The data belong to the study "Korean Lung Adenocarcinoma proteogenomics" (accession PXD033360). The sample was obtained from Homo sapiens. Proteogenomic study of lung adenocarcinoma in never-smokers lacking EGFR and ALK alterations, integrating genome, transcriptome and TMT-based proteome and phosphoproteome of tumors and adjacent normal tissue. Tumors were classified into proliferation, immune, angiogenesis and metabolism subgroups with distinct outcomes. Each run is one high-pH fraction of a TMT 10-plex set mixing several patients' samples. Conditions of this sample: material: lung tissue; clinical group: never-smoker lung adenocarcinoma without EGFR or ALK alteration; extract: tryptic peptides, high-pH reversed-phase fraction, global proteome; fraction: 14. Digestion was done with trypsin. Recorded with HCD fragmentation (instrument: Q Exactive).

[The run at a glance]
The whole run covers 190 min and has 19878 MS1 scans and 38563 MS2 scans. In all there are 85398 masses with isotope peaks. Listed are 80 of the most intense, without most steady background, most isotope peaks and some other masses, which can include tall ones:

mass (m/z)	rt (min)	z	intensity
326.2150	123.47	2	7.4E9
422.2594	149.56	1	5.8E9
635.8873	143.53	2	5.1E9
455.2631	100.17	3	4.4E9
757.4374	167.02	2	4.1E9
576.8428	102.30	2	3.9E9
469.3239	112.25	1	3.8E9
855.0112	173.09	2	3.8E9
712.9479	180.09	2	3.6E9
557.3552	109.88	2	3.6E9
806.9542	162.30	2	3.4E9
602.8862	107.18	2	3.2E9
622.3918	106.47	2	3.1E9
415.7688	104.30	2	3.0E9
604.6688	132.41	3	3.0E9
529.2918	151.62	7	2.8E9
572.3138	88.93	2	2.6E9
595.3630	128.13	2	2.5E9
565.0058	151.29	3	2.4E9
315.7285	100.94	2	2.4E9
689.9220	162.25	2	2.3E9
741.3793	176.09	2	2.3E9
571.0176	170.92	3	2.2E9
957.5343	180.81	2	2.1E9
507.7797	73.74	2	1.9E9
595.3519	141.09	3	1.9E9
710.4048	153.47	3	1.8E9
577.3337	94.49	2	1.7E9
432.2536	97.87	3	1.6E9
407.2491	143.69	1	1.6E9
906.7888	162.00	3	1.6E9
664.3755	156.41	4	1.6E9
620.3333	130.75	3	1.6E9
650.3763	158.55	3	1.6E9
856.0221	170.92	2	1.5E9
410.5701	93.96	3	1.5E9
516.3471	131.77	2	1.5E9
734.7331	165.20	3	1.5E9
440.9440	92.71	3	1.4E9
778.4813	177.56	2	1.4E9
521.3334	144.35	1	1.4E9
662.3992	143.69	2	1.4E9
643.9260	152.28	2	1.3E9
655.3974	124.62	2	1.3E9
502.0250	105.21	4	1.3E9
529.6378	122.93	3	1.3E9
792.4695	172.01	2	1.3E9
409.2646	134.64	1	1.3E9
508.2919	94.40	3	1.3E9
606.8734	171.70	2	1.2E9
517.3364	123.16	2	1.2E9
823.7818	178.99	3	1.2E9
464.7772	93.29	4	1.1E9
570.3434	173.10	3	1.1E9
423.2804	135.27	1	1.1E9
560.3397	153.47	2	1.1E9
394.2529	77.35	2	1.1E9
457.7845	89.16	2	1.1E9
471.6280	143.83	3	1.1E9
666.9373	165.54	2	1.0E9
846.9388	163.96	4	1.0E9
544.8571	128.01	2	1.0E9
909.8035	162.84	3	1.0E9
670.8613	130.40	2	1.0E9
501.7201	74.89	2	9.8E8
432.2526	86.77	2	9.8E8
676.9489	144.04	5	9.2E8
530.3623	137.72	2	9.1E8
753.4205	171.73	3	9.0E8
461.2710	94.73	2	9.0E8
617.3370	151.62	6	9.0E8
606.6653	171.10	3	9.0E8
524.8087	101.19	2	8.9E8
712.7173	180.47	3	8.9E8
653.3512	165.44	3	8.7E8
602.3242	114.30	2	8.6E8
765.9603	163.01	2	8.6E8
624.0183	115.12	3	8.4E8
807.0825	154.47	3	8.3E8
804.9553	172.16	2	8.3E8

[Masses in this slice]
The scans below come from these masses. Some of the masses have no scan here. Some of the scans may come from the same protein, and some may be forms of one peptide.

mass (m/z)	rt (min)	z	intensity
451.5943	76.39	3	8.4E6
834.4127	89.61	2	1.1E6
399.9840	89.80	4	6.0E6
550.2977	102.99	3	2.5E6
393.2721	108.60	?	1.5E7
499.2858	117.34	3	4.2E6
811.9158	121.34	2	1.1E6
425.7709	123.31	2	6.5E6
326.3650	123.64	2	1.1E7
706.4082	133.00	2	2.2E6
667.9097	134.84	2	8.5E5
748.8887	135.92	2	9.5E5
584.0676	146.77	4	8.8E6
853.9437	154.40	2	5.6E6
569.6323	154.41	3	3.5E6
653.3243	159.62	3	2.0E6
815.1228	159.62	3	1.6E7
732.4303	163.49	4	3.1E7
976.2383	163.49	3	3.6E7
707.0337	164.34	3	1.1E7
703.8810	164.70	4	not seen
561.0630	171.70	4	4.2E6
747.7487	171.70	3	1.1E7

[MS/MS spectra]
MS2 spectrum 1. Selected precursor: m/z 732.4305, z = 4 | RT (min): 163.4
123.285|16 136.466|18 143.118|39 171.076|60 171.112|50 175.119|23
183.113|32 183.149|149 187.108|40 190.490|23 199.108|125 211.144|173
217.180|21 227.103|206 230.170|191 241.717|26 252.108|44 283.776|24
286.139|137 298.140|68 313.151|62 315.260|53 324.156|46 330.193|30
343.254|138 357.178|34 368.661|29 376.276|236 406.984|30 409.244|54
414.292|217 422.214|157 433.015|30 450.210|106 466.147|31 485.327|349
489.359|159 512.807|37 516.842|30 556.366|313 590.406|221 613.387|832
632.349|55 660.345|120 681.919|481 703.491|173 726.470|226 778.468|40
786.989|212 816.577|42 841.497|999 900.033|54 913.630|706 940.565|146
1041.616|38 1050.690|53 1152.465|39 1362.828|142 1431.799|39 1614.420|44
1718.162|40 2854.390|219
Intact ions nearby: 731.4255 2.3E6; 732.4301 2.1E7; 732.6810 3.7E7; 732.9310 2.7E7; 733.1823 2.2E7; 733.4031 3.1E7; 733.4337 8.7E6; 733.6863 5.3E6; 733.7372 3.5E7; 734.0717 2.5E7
Likeliest peptide: [+229.1629]-IAAAGLDVTSPEPLPTNHPLLTLK[+229.1629]
Est. probability: 99%
Other possibilities: n/a
Protein: Glyoxylate reductase/hydroxypyruvate reductase (GRHPR, Q9UBQ7)
Peak identities: 143.118: internal-GL-CO | 171.112: internal-GL | 183.149: internal-PL-CO | 199.108: internal-PT | 211.144: internal-PL | 227.103: internal-PE | 230.170: cleaved tag | 252.108: internal-NH | 286.139: internal-GLD | 313.151: internal-PTN | 315.260: a1 | 324.156: internal-PEP | 343.254: b1 | 357.178: internal-AGLD | 376.276: y1 | 409.244: internal-PLPT | 414.292: b2 | 450.210: internal-PTNH | 485.327: b3 | 489.359: y2 | 516.842: y7-H2O++ | 556.366: b4 | 590.406: y3 | 613.387: b5 | 660.345: internal-PLPTNH | 681.919: y10++ | 703.491: y4 | 726.470: b6 | 778.468: y12-NH3++ | 786.989: y12++ | 816.577: y5 | 841.497: b7 | 900.033: y14++ | 913.630: y6 | 940.565: b8 | 1041.616: b9 | 1050.690: y7 | 1362.828: y10

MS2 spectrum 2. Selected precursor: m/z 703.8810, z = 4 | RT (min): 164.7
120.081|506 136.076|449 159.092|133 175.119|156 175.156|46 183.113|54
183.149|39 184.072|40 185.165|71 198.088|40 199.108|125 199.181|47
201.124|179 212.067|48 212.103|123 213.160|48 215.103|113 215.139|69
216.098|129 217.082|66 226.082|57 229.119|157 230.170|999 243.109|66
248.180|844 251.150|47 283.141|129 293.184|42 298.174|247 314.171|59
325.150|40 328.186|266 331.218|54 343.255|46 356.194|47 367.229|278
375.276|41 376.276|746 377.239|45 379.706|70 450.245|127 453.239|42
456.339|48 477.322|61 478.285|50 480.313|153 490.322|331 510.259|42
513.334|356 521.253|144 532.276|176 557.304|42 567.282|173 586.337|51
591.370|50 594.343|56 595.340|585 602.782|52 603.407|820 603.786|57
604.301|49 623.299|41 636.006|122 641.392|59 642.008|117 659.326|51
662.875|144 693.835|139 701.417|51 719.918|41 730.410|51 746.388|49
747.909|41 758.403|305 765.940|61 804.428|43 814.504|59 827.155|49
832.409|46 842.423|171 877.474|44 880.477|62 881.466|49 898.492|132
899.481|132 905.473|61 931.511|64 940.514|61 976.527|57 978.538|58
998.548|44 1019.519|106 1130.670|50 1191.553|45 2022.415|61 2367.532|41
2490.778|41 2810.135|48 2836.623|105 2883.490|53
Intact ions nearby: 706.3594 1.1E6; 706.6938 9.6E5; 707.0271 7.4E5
Likeliest peptide: [+229.1629]-HIDYFNNQIIVDLVEQ[+0.9840]QHK[+229.1629]
Est. probability: 85%
Other possibilities: other, probability 15%
Protein: Unconventional myosin-Id (MYO1D, O94832)
Peak identities: 120.081: immonium F | 136.076: immonium Y | 230.170: cleaved tag | 298.174: b3++ | 328.186: internal-IVD | 356.194: internal-NQI | 367.229: b1 | 376.276: y1 | 379.706: b4++ | 450.245: y5++ | 453.239: b5++ | 480.313: b2 | 510.259: b6++ | 513.334: y2 | 567.282: b7++ | 595.340: b3 | 641.392: y3 | 730.410: a4 | 758.403: b4 | 877.474: a5 | 881.466: y5-H2O | 899.481: y5 | 905.473: b5 | 998.548: y6 | 1019.519: b6

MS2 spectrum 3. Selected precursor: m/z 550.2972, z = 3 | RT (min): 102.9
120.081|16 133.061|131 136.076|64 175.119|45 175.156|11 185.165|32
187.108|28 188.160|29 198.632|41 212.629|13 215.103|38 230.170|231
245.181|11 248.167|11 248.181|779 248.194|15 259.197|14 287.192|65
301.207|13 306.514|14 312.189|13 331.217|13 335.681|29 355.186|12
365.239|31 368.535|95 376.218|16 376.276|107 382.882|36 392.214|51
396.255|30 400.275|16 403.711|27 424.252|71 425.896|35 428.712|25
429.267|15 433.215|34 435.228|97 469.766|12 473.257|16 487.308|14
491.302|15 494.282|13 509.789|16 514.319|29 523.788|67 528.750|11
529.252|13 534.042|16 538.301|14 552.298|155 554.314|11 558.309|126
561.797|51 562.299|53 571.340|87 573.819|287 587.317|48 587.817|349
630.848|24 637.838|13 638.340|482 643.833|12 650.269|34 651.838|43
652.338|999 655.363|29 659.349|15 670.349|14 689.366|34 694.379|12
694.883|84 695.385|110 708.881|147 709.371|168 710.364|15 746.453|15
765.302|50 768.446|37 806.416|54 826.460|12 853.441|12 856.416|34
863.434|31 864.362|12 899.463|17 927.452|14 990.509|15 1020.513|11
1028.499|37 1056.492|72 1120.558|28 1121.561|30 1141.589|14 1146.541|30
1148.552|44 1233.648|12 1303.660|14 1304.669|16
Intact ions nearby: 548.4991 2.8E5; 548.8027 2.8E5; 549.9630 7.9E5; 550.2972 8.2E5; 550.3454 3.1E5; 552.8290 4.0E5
Likeliest peptide: unidentified

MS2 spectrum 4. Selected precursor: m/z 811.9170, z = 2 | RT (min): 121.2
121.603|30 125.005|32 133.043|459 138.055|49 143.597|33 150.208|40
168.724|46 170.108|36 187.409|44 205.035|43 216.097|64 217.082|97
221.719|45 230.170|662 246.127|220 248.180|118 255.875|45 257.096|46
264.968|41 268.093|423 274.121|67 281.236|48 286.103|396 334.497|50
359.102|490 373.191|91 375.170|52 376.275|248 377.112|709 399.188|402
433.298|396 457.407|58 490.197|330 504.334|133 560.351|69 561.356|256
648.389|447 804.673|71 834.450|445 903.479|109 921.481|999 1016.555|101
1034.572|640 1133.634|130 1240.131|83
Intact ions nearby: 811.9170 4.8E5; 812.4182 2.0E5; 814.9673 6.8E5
Likeliest peptide: DTC[+57.0215]IVISGESGAGK[+229.1629]
Est. probability: 99%
Other possibilities: n/a
Protein: Unconventional myosin-Id (MYO1D, O94832) (or a close relative)
Peak identities: 133.043: immonium C(cam) | 216.097: internal-SGA | 217.082: b2 | 230.170: cleaved tag | 246.127: internal-C[+57.0215]I-CO | 274.121: internal-C[+57.0215]I | 359.102: b3-H2O | 373.191: internal-C[+57.0215]IV | 375.170: internal-TC[+57.0215]I | 376.275: y1 | 377.112: b3 | 433.298: y2 | 490.197: b4 | 504.334: y3 | 561.356: y4 | 648.389: y5 | 834.450: y7 | 903.479: y8-H2O | 921.481: y8 | 1016.555: y9-H2O | 1034.572: y9 | 1133.634: y10

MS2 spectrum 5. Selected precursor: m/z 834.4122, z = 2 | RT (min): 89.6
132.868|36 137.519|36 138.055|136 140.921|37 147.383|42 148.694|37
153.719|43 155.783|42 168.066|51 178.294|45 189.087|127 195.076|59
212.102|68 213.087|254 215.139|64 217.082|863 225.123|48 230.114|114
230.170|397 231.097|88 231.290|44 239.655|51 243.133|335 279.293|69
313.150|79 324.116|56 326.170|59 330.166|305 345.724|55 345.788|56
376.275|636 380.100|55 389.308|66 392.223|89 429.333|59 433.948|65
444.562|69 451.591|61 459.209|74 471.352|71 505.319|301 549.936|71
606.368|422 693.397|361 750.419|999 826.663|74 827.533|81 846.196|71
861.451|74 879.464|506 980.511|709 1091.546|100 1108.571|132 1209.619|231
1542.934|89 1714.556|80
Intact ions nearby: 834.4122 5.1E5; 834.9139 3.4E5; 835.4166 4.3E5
Likeliest peptide: SEIETQTEGSTEK[+229.1629]
Est. probability: 99%
Other possibilities: n/a
Protein: Optineurin (OPTN, Q96CV9)
Peak identities: 189.087: a2 | 212.102: internal-TQ-H2O | 213.087: internal-ET-H2O | 215.139: internal-EI-CO | 217.082: b2 | 225.123: internal-EI-H2O | 230.114: internal-TQ | 230.170: cleaved tag | 231.097: internal-ET | 243.133: internal-EI | 330.166: b3 | 376.275: y1 | 459.209: b4 | 505.319: y2 | 606.368: y3 | 693.397: y4 | 750.419: y5 | 861.451: y6-H2O | 879.464: y6 | 980.511: y7 | 1091.546: y8-NH3 | 1108.571: y8 | 1209.619: y9

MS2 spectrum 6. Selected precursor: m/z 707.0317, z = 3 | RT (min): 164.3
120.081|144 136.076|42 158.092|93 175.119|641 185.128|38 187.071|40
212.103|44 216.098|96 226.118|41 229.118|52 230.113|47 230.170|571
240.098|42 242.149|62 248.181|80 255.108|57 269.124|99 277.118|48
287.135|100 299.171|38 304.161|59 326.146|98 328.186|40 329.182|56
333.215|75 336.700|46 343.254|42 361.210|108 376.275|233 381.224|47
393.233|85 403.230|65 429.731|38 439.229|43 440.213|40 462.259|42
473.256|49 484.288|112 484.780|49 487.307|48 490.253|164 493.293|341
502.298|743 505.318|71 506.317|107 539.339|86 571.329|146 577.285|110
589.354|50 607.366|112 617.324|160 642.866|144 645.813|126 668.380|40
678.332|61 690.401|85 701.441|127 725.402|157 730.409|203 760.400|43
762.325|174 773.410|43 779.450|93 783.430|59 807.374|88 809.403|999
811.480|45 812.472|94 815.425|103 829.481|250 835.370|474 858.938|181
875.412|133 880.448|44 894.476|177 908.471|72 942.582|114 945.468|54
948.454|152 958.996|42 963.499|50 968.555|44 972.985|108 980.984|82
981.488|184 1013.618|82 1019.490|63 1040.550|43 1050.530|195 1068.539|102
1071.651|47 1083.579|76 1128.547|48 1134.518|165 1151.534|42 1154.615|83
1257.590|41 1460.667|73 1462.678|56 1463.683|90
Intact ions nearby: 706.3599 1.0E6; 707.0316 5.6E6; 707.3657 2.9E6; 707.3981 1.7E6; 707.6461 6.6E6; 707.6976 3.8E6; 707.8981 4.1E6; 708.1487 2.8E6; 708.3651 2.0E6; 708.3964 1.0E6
Likeliest peptide: [+229.1629]-MESEELADRVLDVVER
Est. probability: 99%
Other possibilities: n/a
Protein: Ectonucleoside triphosphate diphosphohydrolase 1 (ENTPD1, P49961)
Peak identities: 158.092: y1-NH3 | 175.119: y1 | 185.128: internal-LA | 187.071: internal-AD | 229.118: internal-LD | 230.170: cleaved tag | 287.135: y2-NH3 | 304.161: y2 | 328.186: internal-VLD | 333.215: a1 | 361.210: b1 | 403.230: y3 | 462.259: a2 | 484.288: y4-H2O | 484.780: y8-NH3++ | 490.253: b2 | 493.293: y8++ | 502.298: y4 | 577.285: b3 | 617.324: y5 | 642.866: y11++ | 645.813: b9++ | 730.409: y6 | 807.374: a5 | 809.403: b12++ | 815.425: y14++ | 829.481: y7 | 835.370: b5 | 858.938: b13++ | 908.471: b14++ | 948.454: b6 | 968.555: y8-NH3 | 972.985: b15++ | 1019.490: b7 | 1083.579: y9-NH3 | 1134.518: b8 | 1154.615: y10-NH3

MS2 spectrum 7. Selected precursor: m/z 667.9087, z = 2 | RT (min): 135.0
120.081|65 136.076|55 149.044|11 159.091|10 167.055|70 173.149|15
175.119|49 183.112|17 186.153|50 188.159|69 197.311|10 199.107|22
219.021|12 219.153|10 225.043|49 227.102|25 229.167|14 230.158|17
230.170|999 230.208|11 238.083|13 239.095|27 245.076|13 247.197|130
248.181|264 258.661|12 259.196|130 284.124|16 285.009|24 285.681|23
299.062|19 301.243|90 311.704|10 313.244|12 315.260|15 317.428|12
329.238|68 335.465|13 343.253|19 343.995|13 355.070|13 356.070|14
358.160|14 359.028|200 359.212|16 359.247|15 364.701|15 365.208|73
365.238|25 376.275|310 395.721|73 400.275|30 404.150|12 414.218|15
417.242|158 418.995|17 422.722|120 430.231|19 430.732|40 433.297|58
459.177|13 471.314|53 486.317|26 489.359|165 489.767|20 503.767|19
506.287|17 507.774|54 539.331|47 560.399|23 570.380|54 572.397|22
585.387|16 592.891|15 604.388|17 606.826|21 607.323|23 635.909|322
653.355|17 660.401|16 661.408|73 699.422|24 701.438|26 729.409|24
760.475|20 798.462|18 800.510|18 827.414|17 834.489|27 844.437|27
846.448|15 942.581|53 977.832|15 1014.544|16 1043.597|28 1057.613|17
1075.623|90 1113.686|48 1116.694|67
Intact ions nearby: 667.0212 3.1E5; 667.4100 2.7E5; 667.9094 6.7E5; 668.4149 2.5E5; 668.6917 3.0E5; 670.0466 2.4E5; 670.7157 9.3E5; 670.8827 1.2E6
Likeliest peptide: [+229.1629]-VAAVEM[+15.9949]LK[+229.1629]
Est. probability: 99%
Other possibilities: n/a
Protein: Unconventional myosin-Id (MYO1D, O94832)
Peak identities: 230.170: cleaved tag | 301.243: a1 | 329.238: b1 | 359.247: y1-NH3 | 376.275: y1 | 400.275: b2 | 471.314: b3 | 489.359: y2 | 570.380: b4 | 572.397: y3-CH4SO | 635.909: p-CH4SO++ | 699.422: b5 | 701.438: y4-CH4SO | 800.510: y5-CH4SO | 942.581: y7-CH4SO

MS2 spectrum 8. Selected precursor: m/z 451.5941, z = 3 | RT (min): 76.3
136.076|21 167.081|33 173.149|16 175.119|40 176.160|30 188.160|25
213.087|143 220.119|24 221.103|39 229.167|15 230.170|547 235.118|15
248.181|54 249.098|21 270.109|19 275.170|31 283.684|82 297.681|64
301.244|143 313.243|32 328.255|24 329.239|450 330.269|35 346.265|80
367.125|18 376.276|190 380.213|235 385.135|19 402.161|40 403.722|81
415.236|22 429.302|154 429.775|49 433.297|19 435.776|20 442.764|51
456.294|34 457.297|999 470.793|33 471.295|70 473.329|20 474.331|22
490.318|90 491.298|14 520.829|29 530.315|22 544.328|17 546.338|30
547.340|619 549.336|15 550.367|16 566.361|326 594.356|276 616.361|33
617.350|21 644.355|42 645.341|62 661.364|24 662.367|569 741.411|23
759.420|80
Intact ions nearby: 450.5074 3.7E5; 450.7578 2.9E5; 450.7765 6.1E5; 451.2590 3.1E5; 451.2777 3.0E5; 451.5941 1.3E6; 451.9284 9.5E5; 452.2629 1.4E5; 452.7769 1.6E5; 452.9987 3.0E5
Likeliest peptide: [+229.1629]-VQHPN[+0.9840]GNK[+229.1629]
Est. probability: 99%
Other possibilities: n/a
Protein: Immunoglobulin heavy constant mu (IGHM, P01871) (or a close relative)
Peak identities: 213.087: internal-PN[+0.9840] | 230.170: cleaved tag | 235.118: internal-HP | 270.109: internal-PN[+0.9840]G | 297.681: b3++ | 301.244: a1 | 329.239: b1 | 376.276: y1 | 380.213: y5++ | 403.722: b5++ | 429.302: a2 | 457.297: b2 | 490.318: y2 | 530.315: y3-NH3 | 547.340: y3 | 566.361: a3 | 594.356: b3 | 644.355: y4-H2O | 645.341: y4-NH3 | 662.367: y4 | 759.420: y5

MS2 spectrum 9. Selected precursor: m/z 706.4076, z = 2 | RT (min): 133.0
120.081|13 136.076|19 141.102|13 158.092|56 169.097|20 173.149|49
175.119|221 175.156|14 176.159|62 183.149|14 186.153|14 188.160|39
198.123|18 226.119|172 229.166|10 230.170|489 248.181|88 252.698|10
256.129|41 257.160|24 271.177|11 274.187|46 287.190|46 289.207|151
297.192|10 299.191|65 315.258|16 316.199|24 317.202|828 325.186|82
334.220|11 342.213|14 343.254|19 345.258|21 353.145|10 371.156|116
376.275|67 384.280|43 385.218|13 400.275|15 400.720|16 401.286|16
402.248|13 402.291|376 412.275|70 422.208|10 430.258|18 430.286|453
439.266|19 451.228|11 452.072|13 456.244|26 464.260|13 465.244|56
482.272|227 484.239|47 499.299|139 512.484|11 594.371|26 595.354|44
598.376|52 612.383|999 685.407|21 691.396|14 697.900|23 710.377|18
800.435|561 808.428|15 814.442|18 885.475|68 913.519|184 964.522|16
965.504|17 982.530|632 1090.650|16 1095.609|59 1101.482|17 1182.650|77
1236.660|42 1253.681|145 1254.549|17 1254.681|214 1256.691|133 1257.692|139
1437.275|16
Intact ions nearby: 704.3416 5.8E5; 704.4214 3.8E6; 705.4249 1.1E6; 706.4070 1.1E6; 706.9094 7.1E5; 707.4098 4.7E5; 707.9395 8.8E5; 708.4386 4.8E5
Likeliest peptide: [+229.1629]-SIPASDLPQVR
Est. probability: 99%
Other possibilities: n/a
Protein: Unconventional myosin-Id (MYO1D, O94832)
Peak identities: 141.102: internal-PA-CO | 158.092: y1-NH3 | 169.097: internal-PA | 175.119: y1 | 198.123: internal-PQ-CO | 226.119: internal-PQ | 230.170: cleaved tag | 256.129: internal-PAS | 257.160: y2-NH3 | 274.187: y2 | 289.207: a1 | 317.202: b1 | 325.186: internal-PQV | 371.156: internal-PASD | 385.218: y3-NH3 | 402.248: y3 | 402.291: a2 | 412.275: b2-H2O | 430.286: b2 | 482.272: y4-NH3 | 484.239: internal-PASDL | 499.299: y4 | 595.354: y5-NH3 | 598.376: b4 | 612.383: y5 | 685.407: b5 | 697.900: p-NH3++ | 710.377: y6-NH3 | 800.435: b6 | 814.442: y7 | 885.475: y8 | 913.519: b7 | 964.522: y9-H2O | 965.504: y9-NH3 | 982.530: y9 | 1095.609: y10

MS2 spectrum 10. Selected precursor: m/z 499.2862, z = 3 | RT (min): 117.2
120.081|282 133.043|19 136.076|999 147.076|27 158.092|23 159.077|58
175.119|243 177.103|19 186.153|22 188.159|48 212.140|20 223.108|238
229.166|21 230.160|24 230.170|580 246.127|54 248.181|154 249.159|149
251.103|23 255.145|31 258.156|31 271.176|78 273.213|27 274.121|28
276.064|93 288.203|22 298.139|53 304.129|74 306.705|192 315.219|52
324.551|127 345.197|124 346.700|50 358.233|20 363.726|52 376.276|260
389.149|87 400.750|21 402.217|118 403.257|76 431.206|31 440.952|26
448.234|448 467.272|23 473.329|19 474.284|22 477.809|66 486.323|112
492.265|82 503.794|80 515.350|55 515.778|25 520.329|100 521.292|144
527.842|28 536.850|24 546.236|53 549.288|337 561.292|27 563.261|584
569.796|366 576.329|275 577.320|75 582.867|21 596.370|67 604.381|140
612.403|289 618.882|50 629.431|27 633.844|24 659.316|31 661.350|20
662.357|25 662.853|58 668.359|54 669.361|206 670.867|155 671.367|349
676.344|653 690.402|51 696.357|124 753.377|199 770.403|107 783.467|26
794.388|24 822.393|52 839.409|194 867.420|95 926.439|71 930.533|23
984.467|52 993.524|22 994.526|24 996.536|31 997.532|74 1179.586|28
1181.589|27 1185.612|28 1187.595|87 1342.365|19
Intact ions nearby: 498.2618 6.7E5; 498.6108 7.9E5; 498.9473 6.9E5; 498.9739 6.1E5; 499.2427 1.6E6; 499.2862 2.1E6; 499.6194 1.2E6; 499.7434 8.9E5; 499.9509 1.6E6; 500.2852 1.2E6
Likeliest peptide: [+229.1629]-DGFFGNPRK[+229.1629]
Est. probability: 99%
Other possibilities: n/a
Protein: Immunoglobulin heavy constant mu (IGHM, P01871) (or a close relative)
Peak identities: 120.081: immonium F | 230.170: cleaved tag | 306.705: y3-NH3++ | 315.219: y3++ | 345.197: b1 | 363.726: y4-NH3++ | 376.276: y1 | 400.750: y5++ | 402.217: b2 | 474.284: y6++ | 515.350: y2-NH3 | 521.292: a3 | 549.288: b3 | 576.329: y8++ | 612.403: y3-NH3 | 629.431: y3 | 668.359: a4 | 696.357: b4 | 753.377: b5 | 783.467: y5-NH3 | 867.420: b6 | 930.533: y6-NH3

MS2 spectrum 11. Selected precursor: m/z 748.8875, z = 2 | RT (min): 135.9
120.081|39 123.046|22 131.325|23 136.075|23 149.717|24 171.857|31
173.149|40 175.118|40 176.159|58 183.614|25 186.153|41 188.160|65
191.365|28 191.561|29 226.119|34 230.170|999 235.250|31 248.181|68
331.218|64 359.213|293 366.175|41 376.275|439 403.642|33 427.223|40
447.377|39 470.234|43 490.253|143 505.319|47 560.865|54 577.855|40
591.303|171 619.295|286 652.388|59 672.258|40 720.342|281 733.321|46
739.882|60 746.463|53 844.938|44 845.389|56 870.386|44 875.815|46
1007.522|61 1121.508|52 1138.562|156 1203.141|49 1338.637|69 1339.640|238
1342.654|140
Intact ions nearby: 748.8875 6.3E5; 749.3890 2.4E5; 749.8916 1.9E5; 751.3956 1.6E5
Likeliest peptide: [+229.1629]-EMEEPFEK[+229.1629]
Est. probability: 99%
Other possibilities: n/a
Protein: Adenylosuccinate lyase (ADSL, P30566)
Peak identities: 120.081: immonium F | 230.170: cleaved tag | 331.218: a1 | 359.213: b1 | 376.275: y1 | 490.253: b2 | 505.319: y2 | 591.303: a3 | 619.295: b3 | 652.388: y3 | 739.882: p-H2O++ | 845.389: b5 | 1007.522: y6 | 1121.508: b7 | 1138.562: y7

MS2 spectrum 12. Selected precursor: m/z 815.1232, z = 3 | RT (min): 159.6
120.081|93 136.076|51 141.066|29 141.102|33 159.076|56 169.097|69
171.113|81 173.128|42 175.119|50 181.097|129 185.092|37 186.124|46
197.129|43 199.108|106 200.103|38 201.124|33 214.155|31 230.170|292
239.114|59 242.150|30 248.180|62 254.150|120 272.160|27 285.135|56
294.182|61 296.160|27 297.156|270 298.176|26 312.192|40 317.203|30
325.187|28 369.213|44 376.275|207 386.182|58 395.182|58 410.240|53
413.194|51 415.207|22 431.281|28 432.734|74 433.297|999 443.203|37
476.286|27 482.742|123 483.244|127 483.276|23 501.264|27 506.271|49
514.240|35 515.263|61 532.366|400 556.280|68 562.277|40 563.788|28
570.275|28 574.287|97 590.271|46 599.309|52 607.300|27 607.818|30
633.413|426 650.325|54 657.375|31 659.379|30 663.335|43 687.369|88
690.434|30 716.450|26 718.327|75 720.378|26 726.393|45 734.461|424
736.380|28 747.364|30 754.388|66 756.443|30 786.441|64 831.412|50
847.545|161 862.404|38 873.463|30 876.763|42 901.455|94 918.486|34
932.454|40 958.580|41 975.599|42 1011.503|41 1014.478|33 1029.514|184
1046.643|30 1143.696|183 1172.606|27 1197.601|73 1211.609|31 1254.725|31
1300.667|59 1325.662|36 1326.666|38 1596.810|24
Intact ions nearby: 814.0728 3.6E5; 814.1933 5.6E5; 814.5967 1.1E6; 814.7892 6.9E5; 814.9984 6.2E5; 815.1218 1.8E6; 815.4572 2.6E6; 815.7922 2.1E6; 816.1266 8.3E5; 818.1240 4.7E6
Likeliest peptide: ASLPTLGFTHFQPAQLTTVGK[+229.1629]
Est. probability: 99%
Other possibilities: n/a
Protein: Adenylosuccinate lyase (ADSL, P30566)
Peak identities: 120.081: immonium F | 141.066: b2-H2O | 141.102: internal-PA-CO | 159.076: b2 | 169.097: internal-PA | 171.113: internal-LG | 173.128: internal-SL-CO | 181.097: internal-PT-H2O | 199.108: internal-PT | 200.103: internal-AQ | 201.124: internal-SL | 214.155: internal-QL-CO | 230.170: cleaved tag | 239.114: internal-TH | 242.150: internal-QL | 254.150: b3-H2O | 272.160: b3 | 285.135: internal-HF | 294.182: internal-LPT-H2O | 297.156: internal-QPA | 298.176: internal-SLP | 312.192: internal-LPT | 369.213: b4 | 376.275: y1 | 386.182: internal-FTH | 410.240: internal-PAQL | 413.194: internal-HFQ | 433.297: y2 | 443.203: internal-GFTH | 514.240: internal-THFQ | 532.366: y3 | 633.413: y4 | 716.450: y5-H2O | 734.461: y5 | 847.545: y6 | 958.580: y7-NH3 | 975.599: y7 | 1046.643: y8 | 1143.696: y9 | 1172.606: b11 | 1254.725: y10-NH3 | 1300.667: b12 | 1596.810: b15

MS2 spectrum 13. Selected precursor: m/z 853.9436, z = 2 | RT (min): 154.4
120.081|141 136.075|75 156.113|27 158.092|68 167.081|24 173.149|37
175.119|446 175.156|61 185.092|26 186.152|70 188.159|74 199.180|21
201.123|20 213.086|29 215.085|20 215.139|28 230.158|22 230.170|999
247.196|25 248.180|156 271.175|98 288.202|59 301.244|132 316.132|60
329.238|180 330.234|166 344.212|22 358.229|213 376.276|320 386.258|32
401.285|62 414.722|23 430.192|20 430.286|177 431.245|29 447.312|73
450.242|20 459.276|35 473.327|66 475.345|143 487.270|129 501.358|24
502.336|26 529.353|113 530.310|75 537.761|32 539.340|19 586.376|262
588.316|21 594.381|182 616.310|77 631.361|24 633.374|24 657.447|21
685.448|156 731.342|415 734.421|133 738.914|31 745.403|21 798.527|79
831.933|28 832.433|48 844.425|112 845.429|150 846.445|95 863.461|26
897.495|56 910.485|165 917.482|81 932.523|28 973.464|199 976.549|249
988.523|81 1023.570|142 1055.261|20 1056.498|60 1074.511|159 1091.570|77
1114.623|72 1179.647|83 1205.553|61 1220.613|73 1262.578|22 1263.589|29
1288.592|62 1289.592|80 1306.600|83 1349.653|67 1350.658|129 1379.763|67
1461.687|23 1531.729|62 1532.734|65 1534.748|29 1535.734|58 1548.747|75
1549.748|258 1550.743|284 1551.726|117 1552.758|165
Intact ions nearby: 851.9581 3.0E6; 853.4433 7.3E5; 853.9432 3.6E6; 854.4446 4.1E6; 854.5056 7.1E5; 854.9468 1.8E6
Likeliest peptide: [+229.1629]-QEEDLETMTILR
Est. probability: 99%
Other possibilities: n/a
Protein: Optineurin (OPTN, Q96CV9)
Peak identities: 158.092: y1-NH3 | 175.119: y1 | 230.170: cleaved tag | 271.175: y2-NH3 | 288.202: y2 | 330.234: a1 | 358.229: b1 | 401.285: y3 | 459.276: a2 | 487.270: b2 | 502.336: y4 | 588.316: a3 | 616.310: b3 | 633.374: y5 | 731.342: b4 | 734.421: y6 | 844.425: b5 | 845.429: p-NH3++ | 846.445: y7-NH3 | 863.461: y7 | 973.464: b6 | 976.549: y8 | 1056.498: b7-H2O | 1074.511: b7 | 1091.570: y9 | 1205.553: b8 | 1220.613: y10 | 1288.592: b9-H2O | 1289.592: b9-H2O 13C | 1306.600: b9 | 1349.653: y11

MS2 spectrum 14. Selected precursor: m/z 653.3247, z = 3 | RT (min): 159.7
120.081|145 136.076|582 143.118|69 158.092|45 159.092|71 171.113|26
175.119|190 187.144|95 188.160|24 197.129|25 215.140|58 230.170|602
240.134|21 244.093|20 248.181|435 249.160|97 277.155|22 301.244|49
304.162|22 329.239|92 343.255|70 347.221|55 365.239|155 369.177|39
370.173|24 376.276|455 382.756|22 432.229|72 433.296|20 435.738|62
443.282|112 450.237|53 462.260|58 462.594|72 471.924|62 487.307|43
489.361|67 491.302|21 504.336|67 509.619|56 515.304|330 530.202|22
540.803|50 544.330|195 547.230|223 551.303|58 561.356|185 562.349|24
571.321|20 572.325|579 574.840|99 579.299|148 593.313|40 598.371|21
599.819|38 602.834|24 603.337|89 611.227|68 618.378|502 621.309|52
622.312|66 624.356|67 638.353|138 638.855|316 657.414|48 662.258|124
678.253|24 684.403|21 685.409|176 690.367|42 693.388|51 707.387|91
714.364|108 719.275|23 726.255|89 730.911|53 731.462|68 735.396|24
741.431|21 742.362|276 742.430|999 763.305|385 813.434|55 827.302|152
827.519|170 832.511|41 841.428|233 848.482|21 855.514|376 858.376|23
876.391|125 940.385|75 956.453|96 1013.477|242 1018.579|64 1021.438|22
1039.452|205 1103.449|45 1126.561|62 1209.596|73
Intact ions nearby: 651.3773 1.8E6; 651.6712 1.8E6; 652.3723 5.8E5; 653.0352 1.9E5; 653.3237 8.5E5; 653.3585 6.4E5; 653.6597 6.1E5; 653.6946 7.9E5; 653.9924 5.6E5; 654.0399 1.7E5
Likeliest peptide: [+229.1629]-VNEIGIYLTDC[+57.0215]M[+15.9949]ER
Est. probability: 99%
Other possibilities: n/a
Protein: Ectonucleoside triphosphate diphosphohydrolase 1 (ENTPD1, P49961)
Peak identities: 136.076: immonium Y | 158.092: y1-NH3 | 175.119: y1 | 230.170: cleaved tag | 301.244: a1 | 304.162: y2 | 329.239: b1 | 443.282: b2 | 544.330: a3 | 547.230: y4-CH4SO | 572.325: b3 | 611.227: y4 | 657.414: a4 | 662.258: y5-CH4SO | 685.409: b4 | 726.255: y5 | 742.430: b5 | 763.305: y6-CH4SO | 827.302: y6 | 827.519: a6 | 855.514: b6 | 876.391: y7-CH4SO | 940.385: y7 | 1018.579: b7 | 1039.452: y8-CH4SO | 1103.449: y8

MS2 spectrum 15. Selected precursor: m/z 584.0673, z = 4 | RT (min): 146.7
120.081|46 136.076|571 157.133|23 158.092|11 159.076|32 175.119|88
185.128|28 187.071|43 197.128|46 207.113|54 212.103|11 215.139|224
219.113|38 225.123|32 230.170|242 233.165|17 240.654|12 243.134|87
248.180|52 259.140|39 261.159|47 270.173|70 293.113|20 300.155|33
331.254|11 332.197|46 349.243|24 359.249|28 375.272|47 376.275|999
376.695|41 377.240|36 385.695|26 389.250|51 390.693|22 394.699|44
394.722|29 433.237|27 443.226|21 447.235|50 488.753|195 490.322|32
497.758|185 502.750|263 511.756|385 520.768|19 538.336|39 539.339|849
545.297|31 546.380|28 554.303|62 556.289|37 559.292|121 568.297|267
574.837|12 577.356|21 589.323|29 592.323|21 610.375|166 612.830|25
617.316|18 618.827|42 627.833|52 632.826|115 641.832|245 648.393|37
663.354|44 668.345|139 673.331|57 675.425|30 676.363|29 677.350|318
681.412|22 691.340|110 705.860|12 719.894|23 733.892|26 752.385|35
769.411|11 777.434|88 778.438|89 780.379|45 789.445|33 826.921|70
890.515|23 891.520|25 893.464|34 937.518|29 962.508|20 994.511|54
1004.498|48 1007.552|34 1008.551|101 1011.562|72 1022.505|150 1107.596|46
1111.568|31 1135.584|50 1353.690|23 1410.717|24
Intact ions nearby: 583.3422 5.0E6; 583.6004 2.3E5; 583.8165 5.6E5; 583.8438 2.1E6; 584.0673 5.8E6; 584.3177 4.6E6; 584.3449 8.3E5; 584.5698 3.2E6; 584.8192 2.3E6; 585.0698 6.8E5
Likeliest peptide: ELYERPPHLFAIADAAYK[+229.1629]
Est. probability: 99%
Other possibilities: n/a
Protein: Unconventional myosin-Id (MYO1D, O94832)
Peak identities: 120.081: immonium F | 136.076: immonium Y | 157.133: internal-AI-CO | 159.076: internal-AD-CO | 185.128: internal-AI | 187.071: internal-AD | 215.139: a2 | 219.113: internal-FA | 225.123: b2-H2O | 230.170: cleaved tag | 233.165: internal-LF-CO | 243.134: b2 | 261.159: internal-LF | 270.173: y2++ | 293.113: internal-YE | 300.155: internal-IAD | 332.197: internal-LFA | 359.249: y1-NH3 | 376.275: y1 | 385.695: b6-H2O++ | 394.699: b6++ | 443.226: b7++ | 502.750: b8-H2O++ | 511.756: b8++ | 539.339: y2 | 559.292: b9-H2O++ | 568.297: b9++ | 592.323: internal-PPHLF | 610.375: y3 | 632.826: b10-H2O++ | 641.832: b10++ | 668.345: b11-H2O++ | 673.331: b5-H2O | 677.350: b11++ | 681.412: y4 | 691.340: b5 | 733.892: b12++ | 769.411: b13++ | 826.921: b14++ | 994.511: a8 | 1004.498: b8-H2O | 1022.505: b8 | 1107.596: a9 | 1135.584: b9 | 1353.690: b11

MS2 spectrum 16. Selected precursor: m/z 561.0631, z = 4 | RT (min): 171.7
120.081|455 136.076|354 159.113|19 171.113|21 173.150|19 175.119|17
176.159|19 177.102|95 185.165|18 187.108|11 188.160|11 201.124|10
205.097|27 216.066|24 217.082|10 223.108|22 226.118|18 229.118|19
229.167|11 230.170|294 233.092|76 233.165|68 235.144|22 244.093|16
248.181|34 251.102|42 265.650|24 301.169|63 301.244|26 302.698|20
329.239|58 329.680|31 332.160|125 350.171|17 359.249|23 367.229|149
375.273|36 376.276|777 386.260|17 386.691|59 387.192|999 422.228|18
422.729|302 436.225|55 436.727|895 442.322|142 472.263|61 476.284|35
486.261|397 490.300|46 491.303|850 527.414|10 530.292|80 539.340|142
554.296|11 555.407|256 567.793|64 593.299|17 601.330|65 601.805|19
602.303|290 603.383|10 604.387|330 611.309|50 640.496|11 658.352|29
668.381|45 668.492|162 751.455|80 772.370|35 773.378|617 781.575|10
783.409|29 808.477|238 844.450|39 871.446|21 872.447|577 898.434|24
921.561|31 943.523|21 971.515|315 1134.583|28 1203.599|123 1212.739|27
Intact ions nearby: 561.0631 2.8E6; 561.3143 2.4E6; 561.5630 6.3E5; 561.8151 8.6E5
Likeliest peptide: [+229.1629]-HYAGDVVYSVIGFIDK[+229.1629]
Est. probability: 99%
Other possibilities: n/a
Protein: Unconventional myosin-Id (MYO1D, O94832)
Peak identities: 120.081: immonium F | 136.076: immonium Y | 159.113: internal-SV-CO | 171.113: internal-IG | 177.102: internal-GF-CO | 187.108: internal-SV | 201.124: internal-ID-CO | 205.097: internal-GF | 223.108: internal-YS-CO | 229.118: internal-ID | 230.170: cleaved tag | 233.092: internal-YS-H2O | 244.093: internal-AGD | 251.102: internal-YS | 265.650: b2++ | 301.169: b3++ | 302.698: y3++ | 329.680: b4++ | 332.160: internal-VYS-H2O | 350.171: internal-VYS | 359.249: y1-NH3 | 367.229: b1 | 376.276: y1 | 387.192: b5++ | 436.727: b6++ | 486.261: b7++ | 491.303: y2 | 530.292: b2 | 567.793: b8++ | 601.330: b3 | 602.303: b9-H2O++ | 604.387: y3 | 611.309: b9++ | 658.352: b4 | 751.455: y4 | 773.378: b5 | 808.477: y5 | 844.450: a6 | 872.447: b6 | 921.561: y6 | 943.523: a7 | 971.515: b7 | 1134.583: b8 | 1203.599: b9-H2O
Likely also present: [+229.1629]-VLLLIDDEYK[+229.1629] (3+), giving 442.322: b2 | 539.340: y2 | 555.407: b3 | 668.381: y3 | 668.492: b4 | 781.575: b5 | 783.409: y4 | 898.434: y5

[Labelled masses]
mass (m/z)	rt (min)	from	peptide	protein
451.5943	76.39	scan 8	[+229.1629]-VQHPN[+0.9840]GNK[+229.1629]	IGHM (or a close relative)
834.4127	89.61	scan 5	SEIETQTEGSTEK[+229.1629]	OPTN
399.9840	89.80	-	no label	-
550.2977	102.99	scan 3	no label	-
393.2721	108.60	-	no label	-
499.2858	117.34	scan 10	[+229.1629]-DGFFGNPRK[+229.1629]	IGHM (or a close relative)
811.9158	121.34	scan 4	DTC[+57.0215]IVISGESGAGK[+229.1629]	MYO1D (or a close relative)
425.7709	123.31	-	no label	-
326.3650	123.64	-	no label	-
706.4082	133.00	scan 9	[+229.1629]-SIPASDLPQVR	MYO1D
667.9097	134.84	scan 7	[+229.1629]-VAAVEM[+15.9949]LK[+229.1629]	MYO1D
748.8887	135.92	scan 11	[+229.1629]-EMEEPFEK[+229.1629]	ADSL
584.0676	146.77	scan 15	ELYERPPHLFAIADAAYK[+229.1629]	MYO1D
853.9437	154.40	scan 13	[+229.1629]-QEEDLETMTILR	OPTN
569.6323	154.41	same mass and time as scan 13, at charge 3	[+229.1629]-QEEDLETMTILR	OPTN
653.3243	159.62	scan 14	[+229.1629]-VNEIGIYLTDC[+57.0215]M[+15.9949]ER	ENTPD1
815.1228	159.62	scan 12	ASLPTLGFTHFQPAQLTTVGK[+229.1629]	ADSL
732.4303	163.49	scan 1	[+229.1629]-IAAAGLDVTSPEPLPTNHPLLTLK[+229.1629]	GRHPR
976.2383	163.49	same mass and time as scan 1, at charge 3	[+229.1629]-IAAAGLDVTSPEPLPTNHPLLTLK[+229.1629]	GRHPR
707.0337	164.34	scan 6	[+229.1629]-MESEELADRVLDVVER	ENTPD1
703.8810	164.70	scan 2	[+229.1629]-HIDYFNNQIIVDLVEQ[+0.9840]QHK[+229.1629]	MYO1D
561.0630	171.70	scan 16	[+229.1629]-HYAGDVVYSVIGFIDK[+229.1629]	MYO1D
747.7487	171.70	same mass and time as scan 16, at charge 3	[+229.1629]-HYAGDVVYSVIGFIDK[+229.1629]	MYO1D

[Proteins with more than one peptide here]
- Scans 2, 4, 7, 9, 15 and 16: 6 peptides of Unconventional myosin-Id (MYO1D, O94832). These scans cover residues 70-87, 95-108, 432-450, 507-522, 791-801 and 804-811 of its 1006 residues. 1 of the peptides could also come from a close relative.
- Scans 5 and 13: 2 peptides of Optineurin (OPTN, Q96CV9). These scans cover residues 272-284 and 454-465 of its 577 residues.
- Scans 6 and 14: 2 peptides of Ectonucleoside triphosphate diphosphohydrolase 1 (ENTPD1, P49961). These scans cover residues 98-111 and 139-154 of its 510 residues.
- Scans 8 and 10: 2 peptides of Immunoglobulin heavy constant mu (IGHM, P01871). These scans cover residues 90-97 and 121-129 of its 474 residues. Each could also come from a close relative.
- Scans 11 and 12: 2 peptides of Adenylosuccinate lyase (ADSL, P30566). These scans cover residues 150-170 and 277-284 of its 484 residues.